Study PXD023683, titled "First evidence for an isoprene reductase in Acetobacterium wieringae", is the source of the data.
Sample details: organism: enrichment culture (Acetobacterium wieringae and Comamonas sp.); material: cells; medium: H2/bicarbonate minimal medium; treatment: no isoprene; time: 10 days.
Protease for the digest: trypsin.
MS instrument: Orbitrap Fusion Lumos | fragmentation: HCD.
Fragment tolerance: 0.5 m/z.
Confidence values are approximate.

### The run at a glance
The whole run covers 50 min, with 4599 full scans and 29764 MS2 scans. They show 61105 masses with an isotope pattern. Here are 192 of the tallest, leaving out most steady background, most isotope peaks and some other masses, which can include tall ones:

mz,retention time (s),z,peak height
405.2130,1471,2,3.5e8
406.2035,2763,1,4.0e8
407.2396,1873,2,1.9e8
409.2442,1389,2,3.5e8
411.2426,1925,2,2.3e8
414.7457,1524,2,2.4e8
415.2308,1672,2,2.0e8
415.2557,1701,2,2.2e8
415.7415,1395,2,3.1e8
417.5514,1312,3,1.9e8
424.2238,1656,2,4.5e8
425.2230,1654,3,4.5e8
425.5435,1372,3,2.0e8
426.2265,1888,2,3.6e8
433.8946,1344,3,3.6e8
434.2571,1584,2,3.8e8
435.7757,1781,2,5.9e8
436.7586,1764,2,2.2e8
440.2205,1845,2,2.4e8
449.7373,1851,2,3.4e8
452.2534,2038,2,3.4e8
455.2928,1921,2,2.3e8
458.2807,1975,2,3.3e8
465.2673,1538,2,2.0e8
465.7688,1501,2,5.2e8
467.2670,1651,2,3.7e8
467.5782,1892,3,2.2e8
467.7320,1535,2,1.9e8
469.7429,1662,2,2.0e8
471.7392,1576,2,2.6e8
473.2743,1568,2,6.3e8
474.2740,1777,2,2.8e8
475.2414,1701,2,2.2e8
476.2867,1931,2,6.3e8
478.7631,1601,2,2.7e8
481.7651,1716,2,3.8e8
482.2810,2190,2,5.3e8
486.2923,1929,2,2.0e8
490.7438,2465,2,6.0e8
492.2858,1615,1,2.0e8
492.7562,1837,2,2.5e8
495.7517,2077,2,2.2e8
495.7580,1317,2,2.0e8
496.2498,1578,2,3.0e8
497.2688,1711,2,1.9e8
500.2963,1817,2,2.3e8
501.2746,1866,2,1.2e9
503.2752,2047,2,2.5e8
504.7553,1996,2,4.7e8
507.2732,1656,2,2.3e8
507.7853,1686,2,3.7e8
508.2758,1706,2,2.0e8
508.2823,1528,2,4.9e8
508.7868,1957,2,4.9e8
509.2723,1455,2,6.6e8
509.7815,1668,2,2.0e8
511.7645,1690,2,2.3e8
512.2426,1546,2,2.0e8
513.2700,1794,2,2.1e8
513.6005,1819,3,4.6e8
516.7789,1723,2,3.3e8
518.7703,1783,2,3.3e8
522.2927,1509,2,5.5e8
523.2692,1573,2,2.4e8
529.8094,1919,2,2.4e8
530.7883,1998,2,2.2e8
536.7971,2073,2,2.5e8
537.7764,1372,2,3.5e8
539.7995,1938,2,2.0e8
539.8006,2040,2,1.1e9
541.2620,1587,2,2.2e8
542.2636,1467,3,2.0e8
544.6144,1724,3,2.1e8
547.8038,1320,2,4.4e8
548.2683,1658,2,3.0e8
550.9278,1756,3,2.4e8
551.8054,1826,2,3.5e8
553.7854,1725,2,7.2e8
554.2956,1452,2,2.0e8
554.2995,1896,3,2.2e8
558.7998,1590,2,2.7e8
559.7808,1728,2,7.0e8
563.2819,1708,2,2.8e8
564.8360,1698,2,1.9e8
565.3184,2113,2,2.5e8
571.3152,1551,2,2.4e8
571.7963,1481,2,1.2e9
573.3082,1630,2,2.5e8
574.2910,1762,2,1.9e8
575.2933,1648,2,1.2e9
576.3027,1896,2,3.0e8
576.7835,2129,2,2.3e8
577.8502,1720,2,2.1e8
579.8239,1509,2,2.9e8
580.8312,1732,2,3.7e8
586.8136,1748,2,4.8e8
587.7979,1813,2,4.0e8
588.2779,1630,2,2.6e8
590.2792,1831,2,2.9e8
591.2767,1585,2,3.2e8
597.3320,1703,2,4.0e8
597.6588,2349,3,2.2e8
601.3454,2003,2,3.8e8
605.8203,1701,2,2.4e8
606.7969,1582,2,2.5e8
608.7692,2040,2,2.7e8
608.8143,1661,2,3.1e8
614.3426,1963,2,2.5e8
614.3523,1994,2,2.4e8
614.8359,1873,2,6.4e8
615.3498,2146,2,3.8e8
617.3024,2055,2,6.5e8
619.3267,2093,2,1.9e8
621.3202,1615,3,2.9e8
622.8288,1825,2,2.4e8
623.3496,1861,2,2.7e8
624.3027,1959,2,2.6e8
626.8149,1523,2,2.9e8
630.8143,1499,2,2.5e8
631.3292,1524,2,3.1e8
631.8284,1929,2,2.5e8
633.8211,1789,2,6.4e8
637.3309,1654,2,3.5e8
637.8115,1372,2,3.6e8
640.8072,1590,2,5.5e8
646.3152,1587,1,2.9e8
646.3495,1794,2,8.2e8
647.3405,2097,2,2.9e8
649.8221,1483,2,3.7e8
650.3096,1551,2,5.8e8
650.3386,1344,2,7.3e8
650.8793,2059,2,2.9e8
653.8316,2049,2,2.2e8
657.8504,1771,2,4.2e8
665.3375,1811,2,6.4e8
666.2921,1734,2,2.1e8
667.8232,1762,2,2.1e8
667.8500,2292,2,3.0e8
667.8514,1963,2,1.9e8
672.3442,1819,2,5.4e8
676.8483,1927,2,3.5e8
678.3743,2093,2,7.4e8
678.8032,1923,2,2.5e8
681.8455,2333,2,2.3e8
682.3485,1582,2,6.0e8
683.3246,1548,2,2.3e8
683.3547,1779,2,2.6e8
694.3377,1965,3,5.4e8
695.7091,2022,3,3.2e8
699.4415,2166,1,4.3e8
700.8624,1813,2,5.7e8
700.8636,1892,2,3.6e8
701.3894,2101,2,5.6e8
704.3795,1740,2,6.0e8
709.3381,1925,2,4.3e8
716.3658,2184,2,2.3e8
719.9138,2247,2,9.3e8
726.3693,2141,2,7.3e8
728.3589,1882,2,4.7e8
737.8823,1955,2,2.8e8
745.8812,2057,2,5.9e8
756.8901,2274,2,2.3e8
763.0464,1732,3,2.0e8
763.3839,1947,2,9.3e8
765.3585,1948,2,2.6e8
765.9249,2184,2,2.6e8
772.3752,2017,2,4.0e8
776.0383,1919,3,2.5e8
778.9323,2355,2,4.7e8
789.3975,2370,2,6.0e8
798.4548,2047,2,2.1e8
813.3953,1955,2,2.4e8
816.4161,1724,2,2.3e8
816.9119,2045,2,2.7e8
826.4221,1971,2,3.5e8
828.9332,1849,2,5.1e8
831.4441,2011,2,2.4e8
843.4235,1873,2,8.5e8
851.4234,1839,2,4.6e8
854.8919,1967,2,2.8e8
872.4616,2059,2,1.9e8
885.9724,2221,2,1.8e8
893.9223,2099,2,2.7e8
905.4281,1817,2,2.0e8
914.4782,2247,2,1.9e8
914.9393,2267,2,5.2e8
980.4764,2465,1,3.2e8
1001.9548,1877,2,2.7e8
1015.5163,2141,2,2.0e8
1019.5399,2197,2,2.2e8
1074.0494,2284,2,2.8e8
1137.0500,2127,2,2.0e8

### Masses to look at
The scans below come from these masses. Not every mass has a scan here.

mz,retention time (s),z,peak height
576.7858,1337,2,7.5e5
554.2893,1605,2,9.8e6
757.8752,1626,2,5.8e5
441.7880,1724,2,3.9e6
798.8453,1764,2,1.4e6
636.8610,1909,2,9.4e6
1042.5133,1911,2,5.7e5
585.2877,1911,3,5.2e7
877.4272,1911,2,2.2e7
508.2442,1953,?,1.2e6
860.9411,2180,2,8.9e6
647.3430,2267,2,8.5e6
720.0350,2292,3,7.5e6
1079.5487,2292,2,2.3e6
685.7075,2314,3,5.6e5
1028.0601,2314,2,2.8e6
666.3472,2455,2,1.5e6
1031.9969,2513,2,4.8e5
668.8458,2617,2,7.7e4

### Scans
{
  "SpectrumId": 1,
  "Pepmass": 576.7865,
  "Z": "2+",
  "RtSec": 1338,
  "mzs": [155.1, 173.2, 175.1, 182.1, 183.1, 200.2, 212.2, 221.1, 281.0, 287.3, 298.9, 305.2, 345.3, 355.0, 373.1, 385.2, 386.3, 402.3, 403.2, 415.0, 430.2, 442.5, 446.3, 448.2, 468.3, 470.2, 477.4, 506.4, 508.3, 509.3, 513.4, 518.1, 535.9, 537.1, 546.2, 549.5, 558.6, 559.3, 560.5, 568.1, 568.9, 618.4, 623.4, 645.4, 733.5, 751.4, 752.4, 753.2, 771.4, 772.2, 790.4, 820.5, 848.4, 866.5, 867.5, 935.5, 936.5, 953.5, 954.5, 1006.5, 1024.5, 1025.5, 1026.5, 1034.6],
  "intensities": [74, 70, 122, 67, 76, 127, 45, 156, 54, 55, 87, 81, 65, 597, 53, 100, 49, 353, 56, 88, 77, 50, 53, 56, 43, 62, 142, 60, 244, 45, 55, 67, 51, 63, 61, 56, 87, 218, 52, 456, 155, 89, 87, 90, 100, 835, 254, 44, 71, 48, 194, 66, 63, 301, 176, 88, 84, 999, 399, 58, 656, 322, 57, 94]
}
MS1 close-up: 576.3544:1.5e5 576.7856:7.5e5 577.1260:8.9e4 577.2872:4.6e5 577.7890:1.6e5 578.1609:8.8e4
Peaks accounted for:
mz,ion
953.5,y9
751.4,y7
1024.5,y10
568.1,parent-H2O(2+)
954.5,y9 iso1
402.3,b4
1025.5,y10 iso1
866.5,y8
752.4,y7 iso1
508.3,y4
790.4,b8-H2O
867.5,y8 iso1
477.4,y9(2+)
200.2,b2
175.1,y1
385.2,b4-NH3
733.5,y7-H2O
645.4,b7
935.5,y9-H2O
623.4,y5
183.1,b2-NH3
182.1,b2-H2O
345.3,y3
848.4,y8-H2O
1006.5,y10-H2O
403.2,b4 iso1
287.3,b3
513.4,b6-NH3
509.3,y4 iso1
Proposed peptide: KASN(+0.98)GADYVAR
Confidence in the match: 0.99

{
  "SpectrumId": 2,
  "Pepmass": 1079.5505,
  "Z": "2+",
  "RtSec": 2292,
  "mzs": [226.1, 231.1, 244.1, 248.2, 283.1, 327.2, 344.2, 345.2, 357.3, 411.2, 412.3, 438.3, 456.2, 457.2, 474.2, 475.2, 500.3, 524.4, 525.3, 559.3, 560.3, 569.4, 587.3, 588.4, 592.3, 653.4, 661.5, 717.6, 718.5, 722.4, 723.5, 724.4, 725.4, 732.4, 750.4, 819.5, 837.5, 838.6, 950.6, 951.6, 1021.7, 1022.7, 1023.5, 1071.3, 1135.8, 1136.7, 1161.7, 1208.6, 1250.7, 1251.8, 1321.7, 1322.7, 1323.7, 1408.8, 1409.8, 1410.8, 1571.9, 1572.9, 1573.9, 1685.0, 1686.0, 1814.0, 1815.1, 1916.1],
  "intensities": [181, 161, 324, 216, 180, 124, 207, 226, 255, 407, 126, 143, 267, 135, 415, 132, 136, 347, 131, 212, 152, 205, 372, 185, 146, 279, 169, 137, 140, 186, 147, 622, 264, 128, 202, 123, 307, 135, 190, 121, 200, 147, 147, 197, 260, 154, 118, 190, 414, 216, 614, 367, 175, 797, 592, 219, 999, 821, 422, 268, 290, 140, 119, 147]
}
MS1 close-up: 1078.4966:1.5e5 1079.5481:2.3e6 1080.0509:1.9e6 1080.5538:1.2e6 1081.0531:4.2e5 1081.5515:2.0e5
Peaks accounted for:
mz,ion
1571.9,y14
1572.9,y14 iso1
1408.8,y13
724.4,y6
1321.7,y12
1409.8,y13 iso1
474.2,b4
1250.7,y11
411.2,y3
587.3,b5
1322.7,y12 iso1
524.4,y4
244.1,b2
837.5,y7
1686.0,y15 iso1
653.4,y5
1685.0,y15
456.2,b4-H2O
725.4,y6 iso1
1135.8,y10
345.2,b3
248.2,y2
1251.8,y11 iso1
559.3,a5
569.4,b5-H2O or b10(2+)
750.4,b6
1021.7,y9
950.6,y8
1208.6,b11
722.4,a6
588.4,b5 iso1
226.1,b2-H2O
661.5,y12(2+) or b12(2+)
231.1,y2-NH3
1136.7,y10 iso1
1022.7,y9 iso1
1023.5,b9
1814.0,y16
838.6,y7 iso1
475.2,b4 iso1
525.3,y4 iso1
732.4,b6-H2O
412.3,y3 iso1
327.2,b3-H2O
819.5,b7-H2O or y7-H2O
951.6,y8 iso1
1815.1,y16 iso1
Proposed peptide: DKTEIYSADNALIAELYTK
Confidence in the match: 0.99

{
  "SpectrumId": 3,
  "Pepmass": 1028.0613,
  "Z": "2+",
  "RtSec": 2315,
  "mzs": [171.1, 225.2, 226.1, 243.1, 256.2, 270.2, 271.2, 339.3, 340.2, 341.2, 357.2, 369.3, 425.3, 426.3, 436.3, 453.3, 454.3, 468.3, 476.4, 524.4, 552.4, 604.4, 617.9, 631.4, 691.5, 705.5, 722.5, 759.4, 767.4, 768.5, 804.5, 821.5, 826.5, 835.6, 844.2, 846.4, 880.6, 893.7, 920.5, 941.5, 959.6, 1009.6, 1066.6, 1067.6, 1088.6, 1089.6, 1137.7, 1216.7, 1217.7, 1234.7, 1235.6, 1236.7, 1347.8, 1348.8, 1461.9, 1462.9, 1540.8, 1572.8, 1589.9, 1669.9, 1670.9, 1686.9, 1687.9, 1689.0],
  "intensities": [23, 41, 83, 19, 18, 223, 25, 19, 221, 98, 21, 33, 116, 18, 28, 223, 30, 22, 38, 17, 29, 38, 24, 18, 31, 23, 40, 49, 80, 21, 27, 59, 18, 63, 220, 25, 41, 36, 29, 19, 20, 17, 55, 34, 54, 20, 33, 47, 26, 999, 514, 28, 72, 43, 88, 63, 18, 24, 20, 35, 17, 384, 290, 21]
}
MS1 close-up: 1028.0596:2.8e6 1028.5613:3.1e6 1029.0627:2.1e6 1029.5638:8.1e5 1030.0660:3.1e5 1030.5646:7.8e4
Peaks accounted for:
mz,ion
1234.7,y11
1235.6,y11 iso1
1686.9,y15
1687.9,y15 iso1
270.2,b3
844.2,y15(2+)
1461.9,y13
767.4,y6
1347.8,y12
1462.9,y13 iso1
821.5,b8
1066.6,y9
1216.7,y11-H2O
1348.8,y12 iso1
880.6,y7
722.5,y13-H2O(2+)
476.4,y4
604.4,y5
893.7,y16(2+)
1669.9,y15-NH3
1067.6,y9 iso1
369.3,b4
1137.7,y10
691.5,b7-NH3
804.5,b8-NH3
617.9,y11(2+)
1572.8,y14-NH3
171.1,b2
768.5,y6 iso1
1009.6,y8
1670.9,y15-NH3 iso1
Proposed peptide: LGVVPQNIPAGEIYQSLEK
Confidence in the match: 0.99

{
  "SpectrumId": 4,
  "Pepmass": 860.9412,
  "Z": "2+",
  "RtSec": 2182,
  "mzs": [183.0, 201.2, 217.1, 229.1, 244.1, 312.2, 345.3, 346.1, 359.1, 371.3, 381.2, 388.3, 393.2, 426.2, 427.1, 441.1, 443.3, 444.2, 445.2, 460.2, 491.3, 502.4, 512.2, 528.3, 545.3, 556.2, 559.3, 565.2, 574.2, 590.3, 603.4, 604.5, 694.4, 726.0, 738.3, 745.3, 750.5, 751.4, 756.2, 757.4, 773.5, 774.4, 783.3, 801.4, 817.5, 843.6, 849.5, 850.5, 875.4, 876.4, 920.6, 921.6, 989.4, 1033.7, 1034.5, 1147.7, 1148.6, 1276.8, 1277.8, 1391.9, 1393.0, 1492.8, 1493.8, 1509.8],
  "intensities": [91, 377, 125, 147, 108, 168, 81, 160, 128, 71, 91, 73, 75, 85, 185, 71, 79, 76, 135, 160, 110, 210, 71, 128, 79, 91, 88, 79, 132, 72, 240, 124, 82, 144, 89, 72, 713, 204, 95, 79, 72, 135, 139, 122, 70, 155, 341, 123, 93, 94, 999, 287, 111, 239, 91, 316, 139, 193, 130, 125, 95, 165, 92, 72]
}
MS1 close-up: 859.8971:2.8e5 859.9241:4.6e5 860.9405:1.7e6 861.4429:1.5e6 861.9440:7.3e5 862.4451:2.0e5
Peaks accounted for:
mz,ion
920.6,y8
750.5,y6
201.2,a2
849.5,y7
1147.7,y10
921.6,y8 iso1
603.4,y5
1033.7,y9
502.4,y4
751.4,y6 iso1
1276.8,y11
427.1,b4-H2O
312.2,b3-H2O
1492.8,y13
229.1,b2
783.3,b7-H2O
1148.6,y10 iso1
445.2,b4
574.2,b5
1277.8,y11 iso1
1391.9,y12
604.5,y5 iso1
850.5,y7 iso1
801.4,b7
1393.0,y12 iso1
1493.8,y13 iso1
556.2,b5-H2O
1034.5,y9 iso1
388.3,y3
773.5,a7
371.3,y3-NH3
Proposed peptide: EVTDENIAVFTNQLK
Confidence in the match: 0.99

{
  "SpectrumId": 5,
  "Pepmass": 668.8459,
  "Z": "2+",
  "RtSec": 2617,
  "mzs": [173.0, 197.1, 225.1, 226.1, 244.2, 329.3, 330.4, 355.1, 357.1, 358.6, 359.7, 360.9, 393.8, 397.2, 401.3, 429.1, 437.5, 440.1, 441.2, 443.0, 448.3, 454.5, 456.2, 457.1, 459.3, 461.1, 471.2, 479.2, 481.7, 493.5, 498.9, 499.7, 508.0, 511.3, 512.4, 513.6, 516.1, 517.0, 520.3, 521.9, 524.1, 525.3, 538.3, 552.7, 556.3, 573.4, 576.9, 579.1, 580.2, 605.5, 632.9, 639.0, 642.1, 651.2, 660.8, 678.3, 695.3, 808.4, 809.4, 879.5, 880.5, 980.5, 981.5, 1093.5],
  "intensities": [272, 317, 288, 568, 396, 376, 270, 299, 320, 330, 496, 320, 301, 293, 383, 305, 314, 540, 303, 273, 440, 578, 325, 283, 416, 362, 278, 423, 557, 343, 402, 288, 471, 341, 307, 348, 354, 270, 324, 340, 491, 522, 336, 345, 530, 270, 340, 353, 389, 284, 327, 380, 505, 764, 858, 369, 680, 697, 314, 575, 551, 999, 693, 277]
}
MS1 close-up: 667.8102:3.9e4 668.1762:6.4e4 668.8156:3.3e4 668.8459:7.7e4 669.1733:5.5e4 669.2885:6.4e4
Peaks accounted for:
mz,ion
980.5,y9
808.4,y7
981.5,y9 iso1
695.3,y6
879.5,y8
226.1,b2-H2O
244.2,b2
580.2,y5
329.3,a3
511.3,b5-H2O
357.1,b3
809.4,y7 iso1
1093.5,y10
Proposed peptide: (+43.01)-SLLTAIDNGFSR
Confidence in the match: 0.80

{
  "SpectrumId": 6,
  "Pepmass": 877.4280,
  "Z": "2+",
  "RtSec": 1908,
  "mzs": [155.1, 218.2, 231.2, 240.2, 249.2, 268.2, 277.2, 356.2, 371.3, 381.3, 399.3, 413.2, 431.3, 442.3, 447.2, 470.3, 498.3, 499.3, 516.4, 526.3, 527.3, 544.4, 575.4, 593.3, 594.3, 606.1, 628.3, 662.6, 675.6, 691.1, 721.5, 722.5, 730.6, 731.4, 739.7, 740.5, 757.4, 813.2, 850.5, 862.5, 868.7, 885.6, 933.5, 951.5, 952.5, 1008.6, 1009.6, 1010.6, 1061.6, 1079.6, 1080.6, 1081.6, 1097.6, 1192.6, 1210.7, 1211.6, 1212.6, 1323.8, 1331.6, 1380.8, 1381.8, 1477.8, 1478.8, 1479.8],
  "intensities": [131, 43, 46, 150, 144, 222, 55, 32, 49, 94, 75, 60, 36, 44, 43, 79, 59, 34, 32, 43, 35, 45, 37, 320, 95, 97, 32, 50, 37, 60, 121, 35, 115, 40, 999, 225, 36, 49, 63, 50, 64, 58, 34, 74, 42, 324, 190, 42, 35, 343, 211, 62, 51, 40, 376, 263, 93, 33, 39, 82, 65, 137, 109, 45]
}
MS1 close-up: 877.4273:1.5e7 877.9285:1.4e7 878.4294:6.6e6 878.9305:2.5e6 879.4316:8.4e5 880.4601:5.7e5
Peaks accounted for:
mz,ion
739.7,y14(2+)
1210.7,y11
1079.6,y10
1008.6,y9
593.3,y5
1211.6,y11 iso1
1080.6,y10 iso1
1009.6,y9 iso1
249.2,a2
1477.8,y14
721.5,y6
730.6,y14-H2O(2+)
1478.8,y14 iso1
606.1,y11(2+)
594.3,y5 iso1
381.3,y3
1380.8,y13
951.5,y8
1381.8,y13 iso1
850.5,y7
691.1,y13(2+)
413.2,b4-H2O
277.2,b2
662.6,y12(2+)
813.2,y15(2+)
544.4,b5
526.3,b5-H2O
218.2,y2
952.5,y8 iso1
1192.6,y11-H2O
575.4,y5-H2O
431.3,b4
722.5,y6 iso1
1061.6,y10-H2O
933.5,y8-H2O
1323.8,y12
356.2,b3-H2O
516.4,a5
Proposed peptide: EFPGIMAGTEKPDYAK
Confidence in the match: 0.99

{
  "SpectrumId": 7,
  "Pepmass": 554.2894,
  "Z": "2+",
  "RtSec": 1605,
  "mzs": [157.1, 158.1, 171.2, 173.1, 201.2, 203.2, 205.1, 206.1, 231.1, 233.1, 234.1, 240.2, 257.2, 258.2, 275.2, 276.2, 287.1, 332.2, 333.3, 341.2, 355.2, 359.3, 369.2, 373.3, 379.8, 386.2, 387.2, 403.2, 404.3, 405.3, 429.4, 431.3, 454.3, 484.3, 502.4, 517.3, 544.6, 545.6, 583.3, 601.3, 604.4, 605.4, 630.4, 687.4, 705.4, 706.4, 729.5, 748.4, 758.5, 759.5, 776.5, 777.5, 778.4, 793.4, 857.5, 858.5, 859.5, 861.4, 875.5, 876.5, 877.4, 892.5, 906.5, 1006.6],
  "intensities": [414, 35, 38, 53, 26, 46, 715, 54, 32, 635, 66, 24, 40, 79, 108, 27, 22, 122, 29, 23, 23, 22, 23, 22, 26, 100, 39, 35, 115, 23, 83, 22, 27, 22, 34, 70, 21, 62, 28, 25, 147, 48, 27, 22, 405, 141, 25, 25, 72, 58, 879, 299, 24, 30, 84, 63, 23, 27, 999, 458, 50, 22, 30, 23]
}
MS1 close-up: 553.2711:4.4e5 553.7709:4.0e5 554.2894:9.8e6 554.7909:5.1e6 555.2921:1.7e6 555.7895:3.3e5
Peaks accounted for:
mz,ion
875.5,y8
776.5,y7
205.1,a2
233.1,b2
876.5,y8 iso1
705.4,y6
777.5,y7 iso1
604.4,y5
706.4,y6 iso1
332.2,b3
404.3,y3
275.2,y2
386.2,y3-H2O or b4-NH3
857.5,y8-H2O
429.4,y8-H2O(2+)
258.2,y2-NH3
758.5,y7-H2O
517.3,y4
605.4,y5 iso1
257.2,y2-H2O
403.2,b4
405.3,y3 iso1
1006.6,y9
Proposed peptide: TMVATSIEQK
Confidence in the match: 0.99

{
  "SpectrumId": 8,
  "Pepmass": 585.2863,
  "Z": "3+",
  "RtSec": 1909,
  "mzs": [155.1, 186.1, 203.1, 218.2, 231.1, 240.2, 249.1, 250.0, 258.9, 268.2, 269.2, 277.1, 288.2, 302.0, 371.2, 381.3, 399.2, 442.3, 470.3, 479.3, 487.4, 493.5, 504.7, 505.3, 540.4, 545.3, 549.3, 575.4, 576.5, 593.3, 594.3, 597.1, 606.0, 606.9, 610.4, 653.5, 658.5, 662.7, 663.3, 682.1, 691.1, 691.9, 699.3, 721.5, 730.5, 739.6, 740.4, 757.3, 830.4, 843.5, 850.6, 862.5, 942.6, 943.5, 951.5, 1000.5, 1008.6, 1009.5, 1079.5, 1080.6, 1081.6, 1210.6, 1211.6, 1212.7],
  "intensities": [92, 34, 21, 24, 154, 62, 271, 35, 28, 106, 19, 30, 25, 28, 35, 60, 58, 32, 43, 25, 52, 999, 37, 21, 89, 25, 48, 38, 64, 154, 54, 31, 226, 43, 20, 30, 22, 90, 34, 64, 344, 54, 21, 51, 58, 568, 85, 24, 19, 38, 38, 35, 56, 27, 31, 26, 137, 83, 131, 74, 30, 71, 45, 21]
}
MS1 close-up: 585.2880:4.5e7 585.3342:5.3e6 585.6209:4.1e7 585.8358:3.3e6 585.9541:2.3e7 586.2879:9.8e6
The same neutral mass as scan 6, in a different charge state and at about the same time. Shared peaks include that scan's y8, y9, y10, y11, y11(2+), y12(2+), y13(2+) and y14(2+).
Peaks accounted for:
mz,ion
493.5,y14(3+)
739.6,y14(2+)
691.1,y13(2+)
249.1,a2
606.0,y11(2+)
593.3,y5
1008.6,y9
1079.5,y10
662.7,y12(2+)
540.4,y10(2+)
1009.5,y9 iso1
1080.6,y10 iso1
1210.6,y11
381.3,y3
594.3,y5 iso1
721.5,y6
1211.6,y11 iso1
575.4,y5-H2O
850.6,y7
951.5,y8
277.1,b2
479.3,y4-NH3
218.2,y2
Proposed peptide: EFPGIMAGTEKPDYAK
Confidence in the match: 0.99

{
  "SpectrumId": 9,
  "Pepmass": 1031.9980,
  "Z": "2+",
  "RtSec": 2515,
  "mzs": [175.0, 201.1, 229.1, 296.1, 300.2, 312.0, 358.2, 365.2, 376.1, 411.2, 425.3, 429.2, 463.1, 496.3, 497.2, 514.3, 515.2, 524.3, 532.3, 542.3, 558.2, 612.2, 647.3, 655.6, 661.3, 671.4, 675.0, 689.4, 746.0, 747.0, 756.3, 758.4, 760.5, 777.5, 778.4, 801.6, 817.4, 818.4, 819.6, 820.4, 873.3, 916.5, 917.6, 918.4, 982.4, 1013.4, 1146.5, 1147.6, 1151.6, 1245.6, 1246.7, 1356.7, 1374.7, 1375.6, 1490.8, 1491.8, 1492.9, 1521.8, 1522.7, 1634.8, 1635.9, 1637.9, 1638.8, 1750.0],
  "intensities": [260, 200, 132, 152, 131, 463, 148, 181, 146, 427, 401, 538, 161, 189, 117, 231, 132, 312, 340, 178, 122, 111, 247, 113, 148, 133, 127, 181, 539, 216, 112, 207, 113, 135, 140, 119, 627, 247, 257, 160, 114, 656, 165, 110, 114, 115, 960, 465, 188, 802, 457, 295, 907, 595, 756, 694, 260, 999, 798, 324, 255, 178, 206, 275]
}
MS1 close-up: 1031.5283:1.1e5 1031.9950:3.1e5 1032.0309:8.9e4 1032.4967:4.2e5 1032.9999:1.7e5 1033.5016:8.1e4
Peaks accounted for:
mz,ion
1521.8,y13
1146.5,y10
1374.7,y12
1245.6,y11
1522.7,y13 iso1
916.5,y8
817.4,y7
1375.6,y12 iso1
429.2,b4
411.2,b4-H2O
532.3,y4
1634.8,y14
524.3,b5-H2O
1356.7,y12-H2O
1750.0,y15
175.0,y1
1635.9,y14 iso1
818.4,b7
647.3,y5
514.3,a5 or y4-H2O
201.1,b2
689.4,b6
542.3,b5
296.1,b3-H2O
661.3,a6
671.4,b6-H2O
1013.4,y9-H2O
760.5,y6
Proposed peptide: EALDLFEVDDVGLDEIDR
Confidence in the match: 0.99

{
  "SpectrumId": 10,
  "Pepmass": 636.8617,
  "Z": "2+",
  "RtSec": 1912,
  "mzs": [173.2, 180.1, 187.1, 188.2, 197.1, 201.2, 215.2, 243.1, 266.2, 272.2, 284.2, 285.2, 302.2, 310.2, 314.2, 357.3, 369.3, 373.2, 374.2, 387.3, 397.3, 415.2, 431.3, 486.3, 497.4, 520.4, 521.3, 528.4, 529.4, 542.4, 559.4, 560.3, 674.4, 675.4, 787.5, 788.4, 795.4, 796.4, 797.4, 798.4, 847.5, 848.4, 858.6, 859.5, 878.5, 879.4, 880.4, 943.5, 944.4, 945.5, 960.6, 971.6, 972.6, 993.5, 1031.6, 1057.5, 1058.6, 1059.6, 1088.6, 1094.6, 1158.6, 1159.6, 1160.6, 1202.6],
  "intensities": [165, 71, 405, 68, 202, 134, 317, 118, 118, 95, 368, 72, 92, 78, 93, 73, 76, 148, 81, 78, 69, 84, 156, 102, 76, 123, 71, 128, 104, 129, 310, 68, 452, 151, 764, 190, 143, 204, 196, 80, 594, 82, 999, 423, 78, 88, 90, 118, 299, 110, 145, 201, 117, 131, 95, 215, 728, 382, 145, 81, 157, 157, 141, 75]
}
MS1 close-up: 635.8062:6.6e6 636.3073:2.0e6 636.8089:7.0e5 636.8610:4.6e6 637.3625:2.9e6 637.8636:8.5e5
Peaks accounted for:
mz,ion
858.6,y8
787.5,y7
1058.6,y10
674.4,y6
859.5,y8 iso1
187.1,a2
1059.6,y10 iso1
284.2,b3-H2O
215.2,b2
559.4,y5
197.1,b2-H2O
971.6,y9
788.4,y7 iso1
1159.6,y11
431.3,y4
675.4,y6 iso1
1160.6,y11 iso1
542.4,y5-NH3
243.1,y2-NH3
972.6,y9 iso1
486.3,b5
302.2,b3
415.2,b4
374.2,y3
387.3,a4
357.3,y3-NH3
397.3,b4-H2O
560.3,y5 iso1
Proposed peptide: LTSLALDQGNLK
Confidence in the match: 0.99

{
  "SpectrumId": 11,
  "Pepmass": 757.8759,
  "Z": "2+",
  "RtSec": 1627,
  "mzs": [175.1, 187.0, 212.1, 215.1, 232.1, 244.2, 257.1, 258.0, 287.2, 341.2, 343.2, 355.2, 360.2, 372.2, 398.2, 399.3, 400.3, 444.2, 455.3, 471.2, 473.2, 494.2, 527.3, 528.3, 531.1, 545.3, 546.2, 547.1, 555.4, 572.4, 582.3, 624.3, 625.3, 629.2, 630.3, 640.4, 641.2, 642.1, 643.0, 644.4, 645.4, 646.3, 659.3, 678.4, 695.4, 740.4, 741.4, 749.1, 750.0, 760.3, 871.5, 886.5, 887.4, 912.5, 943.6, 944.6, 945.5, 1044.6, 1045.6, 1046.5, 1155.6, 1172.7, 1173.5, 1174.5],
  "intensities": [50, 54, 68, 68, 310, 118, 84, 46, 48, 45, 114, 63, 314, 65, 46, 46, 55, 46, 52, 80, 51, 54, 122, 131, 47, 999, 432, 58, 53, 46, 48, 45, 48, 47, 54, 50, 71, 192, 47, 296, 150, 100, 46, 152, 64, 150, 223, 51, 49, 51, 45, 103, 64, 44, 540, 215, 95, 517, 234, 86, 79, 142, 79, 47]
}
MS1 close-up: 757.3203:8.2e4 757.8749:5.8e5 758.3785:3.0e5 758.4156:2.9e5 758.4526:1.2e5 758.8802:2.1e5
Peaks accounted for:
mz,ion
545.3,y5
943.6,y9
1044.6,y10
546.2,y5 iso1
232.1,y2
644.4,y6
1045.6,y10 iso1
741.4,b7-NH3
944.6,y9 iso1
642.1,y12-H2O(2+)
645.4,y6 iso1
740.4,y7-NH3 or b7-H2O
1172.7,y11
528.3,y5-NH3
527.3,y5-H2O
343.2,b3
886.5,y8
471.2,b4
1155.6,y11-NH3
1173.5,y11 iso1
887.4,y8 iso1
555.4,b5-NH3
175.1,y1
629.2,b6
572.4,b5
871.5,b8
Proposed peptide: VDQQTGEIVPTDGR
Confidence in the match: 0.99

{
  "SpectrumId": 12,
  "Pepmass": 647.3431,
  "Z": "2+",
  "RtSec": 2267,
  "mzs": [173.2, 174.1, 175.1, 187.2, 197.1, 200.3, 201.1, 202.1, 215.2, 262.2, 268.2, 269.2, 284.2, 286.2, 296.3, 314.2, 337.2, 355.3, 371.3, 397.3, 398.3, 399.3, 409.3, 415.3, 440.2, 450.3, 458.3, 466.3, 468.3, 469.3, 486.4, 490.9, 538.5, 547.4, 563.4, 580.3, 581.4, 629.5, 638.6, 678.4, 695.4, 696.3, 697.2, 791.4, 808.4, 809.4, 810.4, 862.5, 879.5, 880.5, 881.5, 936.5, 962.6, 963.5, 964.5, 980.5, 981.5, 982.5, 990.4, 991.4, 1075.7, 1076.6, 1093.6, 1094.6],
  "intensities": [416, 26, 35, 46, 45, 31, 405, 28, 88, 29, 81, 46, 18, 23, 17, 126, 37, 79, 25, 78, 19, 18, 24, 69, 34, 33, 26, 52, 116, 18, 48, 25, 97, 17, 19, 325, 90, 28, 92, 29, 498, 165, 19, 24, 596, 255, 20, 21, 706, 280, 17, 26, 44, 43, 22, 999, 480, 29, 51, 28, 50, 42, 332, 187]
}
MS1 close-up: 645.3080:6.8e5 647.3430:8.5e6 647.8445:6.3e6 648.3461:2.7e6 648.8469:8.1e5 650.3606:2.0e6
Peaks accounted for:
mz,ion
980.5,y9
879.5,y8
808.4,y7
695.4,y6
981.5,y9 iso1
173.2,a2
201.1,b2
1093.6,y10
580.3,y5
880.5,y8 iso1
809.4,y7 iso1
1094.6,y10 iso1
696.3,y6 iso1
314.2,b3
468.3,b5-H2O
538.5,y10-H2O(2+)
638.6,parent-H2O(2+)
581.4,y5 iso1
397.3,b4-H2O
415.3,b4
466.3,y4
1075.7,y10-H2O
486.4,b5
962.6,y9-H2O
175.1,y1
440.2,y8(2+)
678.4,y6-NH3
262.2,y2
458.3,a5
490.9,y9(2+)
791.4,y7-NH3
409.3,y3
286.2,a3
862.5,y8-NH3
398.3,b4-H2O iso1
296.3,b3-H2O
Proposed peptide: SLLTAIDNGFSR
Confidence in the match: 0.99

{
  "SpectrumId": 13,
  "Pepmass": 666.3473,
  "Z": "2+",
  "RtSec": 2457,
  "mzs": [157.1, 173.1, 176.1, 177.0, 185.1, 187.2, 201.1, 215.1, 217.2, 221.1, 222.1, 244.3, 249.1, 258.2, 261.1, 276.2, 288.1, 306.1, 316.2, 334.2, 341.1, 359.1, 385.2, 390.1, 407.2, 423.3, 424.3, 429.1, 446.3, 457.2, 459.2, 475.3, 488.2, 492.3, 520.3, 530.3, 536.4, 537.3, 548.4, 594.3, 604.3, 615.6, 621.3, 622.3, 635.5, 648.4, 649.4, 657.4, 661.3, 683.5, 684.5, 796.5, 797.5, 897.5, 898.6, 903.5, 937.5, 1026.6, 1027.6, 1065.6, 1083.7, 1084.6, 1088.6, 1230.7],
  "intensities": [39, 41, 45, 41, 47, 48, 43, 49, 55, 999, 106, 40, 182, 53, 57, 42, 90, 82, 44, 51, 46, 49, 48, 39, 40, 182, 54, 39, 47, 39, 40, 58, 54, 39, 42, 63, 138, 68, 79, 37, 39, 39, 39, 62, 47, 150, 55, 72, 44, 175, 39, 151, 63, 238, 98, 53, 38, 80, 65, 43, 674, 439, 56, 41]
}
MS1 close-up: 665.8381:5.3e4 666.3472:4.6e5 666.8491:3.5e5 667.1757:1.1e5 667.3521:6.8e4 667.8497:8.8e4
Peaks accounted for:
mz,ion
221.1,a2
1083.7,y9
1084.6,y9 iso1
897.5,y7
249.1,b2
423.3,y3
683.5,y5
796.5,y6 or b7
536.4,y4
898.6,y7 iso1
288.1,b3-H2O
306.1,b3
1026.6,y8
657.4,parent-H2O(2+)
1027.6,y8 iso1
649.4,b6
424.3,y3 iso1
258.2,y2-H2O
1065.6,y9-H2O
276.2,y2
1230.7,y10
407.2,a4
684.5,y5 iso1
621.3,a6
Proposed peptide: TFGETLFLFEK
Confidence in the match: 0.99

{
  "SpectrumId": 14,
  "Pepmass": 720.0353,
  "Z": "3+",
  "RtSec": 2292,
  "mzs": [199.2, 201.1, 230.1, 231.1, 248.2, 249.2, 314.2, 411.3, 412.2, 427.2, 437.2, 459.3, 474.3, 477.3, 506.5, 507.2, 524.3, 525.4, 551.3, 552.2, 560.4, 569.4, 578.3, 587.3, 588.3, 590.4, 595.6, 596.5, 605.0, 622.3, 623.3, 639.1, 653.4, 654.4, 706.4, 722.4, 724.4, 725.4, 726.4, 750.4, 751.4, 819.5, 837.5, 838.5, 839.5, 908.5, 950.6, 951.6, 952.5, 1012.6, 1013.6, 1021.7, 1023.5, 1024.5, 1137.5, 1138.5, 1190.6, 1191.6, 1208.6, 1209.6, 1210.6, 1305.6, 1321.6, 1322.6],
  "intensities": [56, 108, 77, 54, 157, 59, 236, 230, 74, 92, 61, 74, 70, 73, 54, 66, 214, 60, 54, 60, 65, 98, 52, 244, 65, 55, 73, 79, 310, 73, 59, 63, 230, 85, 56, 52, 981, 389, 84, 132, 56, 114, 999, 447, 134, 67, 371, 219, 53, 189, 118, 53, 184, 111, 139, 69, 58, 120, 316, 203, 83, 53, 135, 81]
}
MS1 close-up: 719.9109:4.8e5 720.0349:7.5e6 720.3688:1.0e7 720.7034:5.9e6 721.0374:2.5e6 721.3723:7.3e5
The same neutral mass as scan 2, in a different charge state and at about the same time. Recurring here: that scan's y2, y3, y4, y5, y6, y7, y8 and y9.
Peaks accounted for:
mz,ion
837.5,y7
724.4,y6
838.5,y7 iso1
725.4,y6 iso1
950.6,y8
1208.6,b11
605.0,b11(2+)
587.3,b5
653.4,y5
411.3,y3
951.6,y8 iso1
524.3,y4
1209.6,b11 iso1
1023.5,b9
248.2,y2
1137.5,b10
1321.6,b12
750.4,b6
1191.6,b11-NH3
819.5,y7-H2O or b7-H2O
1024.5,b9 iso1
569.4,b5-H2O or b10(2+)
654.4,y5 iso1
1322.6,b12 iso1
230.1,y2-H2O
412.2,y3 iso1
474.3,b4
1138.5,b10 iso1
908.5,b8
507.2,y4-NH3
588.3,b5 iso1
525.4,y4 iso1
1190.6,b11-H2O
751.4,b6 iso1
706.4,y6-H2O
1021.7,y9
722.4,a6
Proposed peptide: DKTEIYSADNALIAELYTK
Confidence in the match: 0.99

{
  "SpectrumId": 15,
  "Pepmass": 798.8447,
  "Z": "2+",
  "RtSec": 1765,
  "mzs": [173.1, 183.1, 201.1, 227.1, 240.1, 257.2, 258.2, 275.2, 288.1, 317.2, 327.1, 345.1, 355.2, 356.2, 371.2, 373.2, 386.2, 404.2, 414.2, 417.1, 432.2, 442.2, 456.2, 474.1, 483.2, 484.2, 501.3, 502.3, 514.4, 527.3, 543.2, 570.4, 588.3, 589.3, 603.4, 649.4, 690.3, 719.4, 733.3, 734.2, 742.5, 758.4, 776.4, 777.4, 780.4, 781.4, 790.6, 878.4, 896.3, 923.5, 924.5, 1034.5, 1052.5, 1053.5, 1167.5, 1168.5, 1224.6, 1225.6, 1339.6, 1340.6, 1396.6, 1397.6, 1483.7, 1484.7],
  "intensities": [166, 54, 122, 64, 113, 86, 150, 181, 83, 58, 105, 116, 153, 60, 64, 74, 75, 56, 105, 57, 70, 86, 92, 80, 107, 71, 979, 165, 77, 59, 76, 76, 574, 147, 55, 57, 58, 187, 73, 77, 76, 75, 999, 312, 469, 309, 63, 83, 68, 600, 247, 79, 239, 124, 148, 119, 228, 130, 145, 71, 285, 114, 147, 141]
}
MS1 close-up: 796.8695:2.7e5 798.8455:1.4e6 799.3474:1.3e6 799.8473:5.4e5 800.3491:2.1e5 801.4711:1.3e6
Peaks accounted for:
mz,ion
776.4,y7
501.3,y4
923.5,y8
588.3,y5
777.4,y7 iso1
1396.6,y13
924.5,y8 iso1
1052.5,y9
1224.6,y11
719.4,y6
275.2,y2
173.1,a2
502.3,y4 iso1
355.2,b4-H2O
258.2,b3
1167.5,y10
1483.7,y14
589.3,y5 iso1
1339.6,y12
1484.7,y14 iso1
1225.6,y11 iso1
1053.5,y9 iso1
201.1,b2
1168.5,y10 iso1
345.1,a4
1397.6,y13 iso1
240.1,b3-H2O
483.2,y4-H2O
257.2,y2-H2O
878.4,b9
1034.5,y9-H2O
570.4,y5-H2O
742.5,y14(2+)
386.2,y3-H2O
758.4,y7-H2O
373.2,b4
733.3,y14-H2O(2+)
1340.6,y12 iso1
527.3,b6-H2O
404.2,y3
183.1,b2-H2O
Proposed peptide: LSGN(+0.98)GDEFGMSPEQK
Confidence in the match: 0.98

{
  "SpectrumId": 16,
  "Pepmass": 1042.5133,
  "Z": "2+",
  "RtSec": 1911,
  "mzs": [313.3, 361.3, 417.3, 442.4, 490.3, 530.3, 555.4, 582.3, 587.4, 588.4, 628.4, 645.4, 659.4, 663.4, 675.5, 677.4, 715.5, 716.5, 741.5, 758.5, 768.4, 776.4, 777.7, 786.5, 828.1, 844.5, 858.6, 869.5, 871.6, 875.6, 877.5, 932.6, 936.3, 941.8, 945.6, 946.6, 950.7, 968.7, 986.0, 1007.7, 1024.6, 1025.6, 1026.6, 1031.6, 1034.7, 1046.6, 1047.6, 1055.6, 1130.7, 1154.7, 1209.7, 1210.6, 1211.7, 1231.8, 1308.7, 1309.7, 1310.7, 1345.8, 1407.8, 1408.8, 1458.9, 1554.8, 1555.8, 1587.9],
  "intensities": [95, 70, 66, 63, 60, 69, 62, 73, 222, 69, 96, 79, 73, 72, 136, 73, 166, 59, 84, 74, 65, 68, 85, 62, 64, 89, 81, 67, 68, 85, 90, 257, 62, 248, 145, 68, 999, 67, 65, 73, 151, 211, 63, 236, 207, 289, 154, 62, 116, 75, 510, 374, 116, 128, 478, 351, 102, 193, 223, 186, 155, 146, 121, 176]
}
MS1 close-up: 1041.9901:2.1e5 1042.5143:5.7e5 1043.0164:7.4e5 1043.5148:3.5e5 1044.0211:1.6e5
Peaks accounted for:
mz,ion
1209.7,y10
1308.7,y11
1210.6,y10 iso1
1309.7,y11 iso1
1046.6,y9
1407.8,y12
587.4,y5
1408.8,y12 iso1
715.5,y6
1047.6,y9 iso1
1554.8,y13
945.6,y8
1555.8,y13 iso1
844.5,y7
875.6,b8
758.5,b7-H2O
677.4,b6
659.4,b6-H2O
361.3,y3
530.3,b5
588.4,y5 iso1
776.4,b7
946.6,y8 iso1
986.0,y17(2+)
490.3,y4
716.5,y6 iso1
Proposed peptide: ITEGEFVVYTTEKPEGER
Confidence in the match: 0.99

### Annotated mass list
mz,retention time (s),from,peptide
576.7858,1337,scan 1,KASN(+0.98)GADYVAR
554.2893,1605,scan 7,TMVATSIEQK
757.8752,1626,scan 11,VDQQTGEIVPTDGR
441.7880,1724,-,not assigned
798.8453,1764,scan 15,LSGN(+0.98)GDEFGMSPEQK
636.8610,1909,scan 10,LTSLALDQGNLK
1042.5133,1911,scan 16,ITEGEFVVYTTEKPEGER
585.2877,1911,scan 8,EFPGIMAGTEKPDYAK
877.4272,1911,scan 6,EFPGIMAGTEKPDYAK
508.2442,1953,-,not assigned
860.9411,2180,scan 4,EVTDENIAVFTNQLK
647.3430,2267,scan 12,SLLTAIDNGFSR
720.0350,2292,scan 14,DKTEIYSADNALIAELYTK
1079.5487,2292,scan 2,DKTEIYSADNALIAELYTK
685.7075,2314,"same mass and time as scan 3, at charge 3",LGVVPQNIPAGEIYQSLEK
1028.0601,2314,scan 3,LGVVPQNIPAGEIYQSLEK
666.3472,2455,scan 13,TFGETLFLFEK
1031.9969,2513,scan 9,EALDLFEVDDVGLDEIDR
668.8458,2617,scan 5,(+43.01)-SLLTAIDNGFSR (uncertain)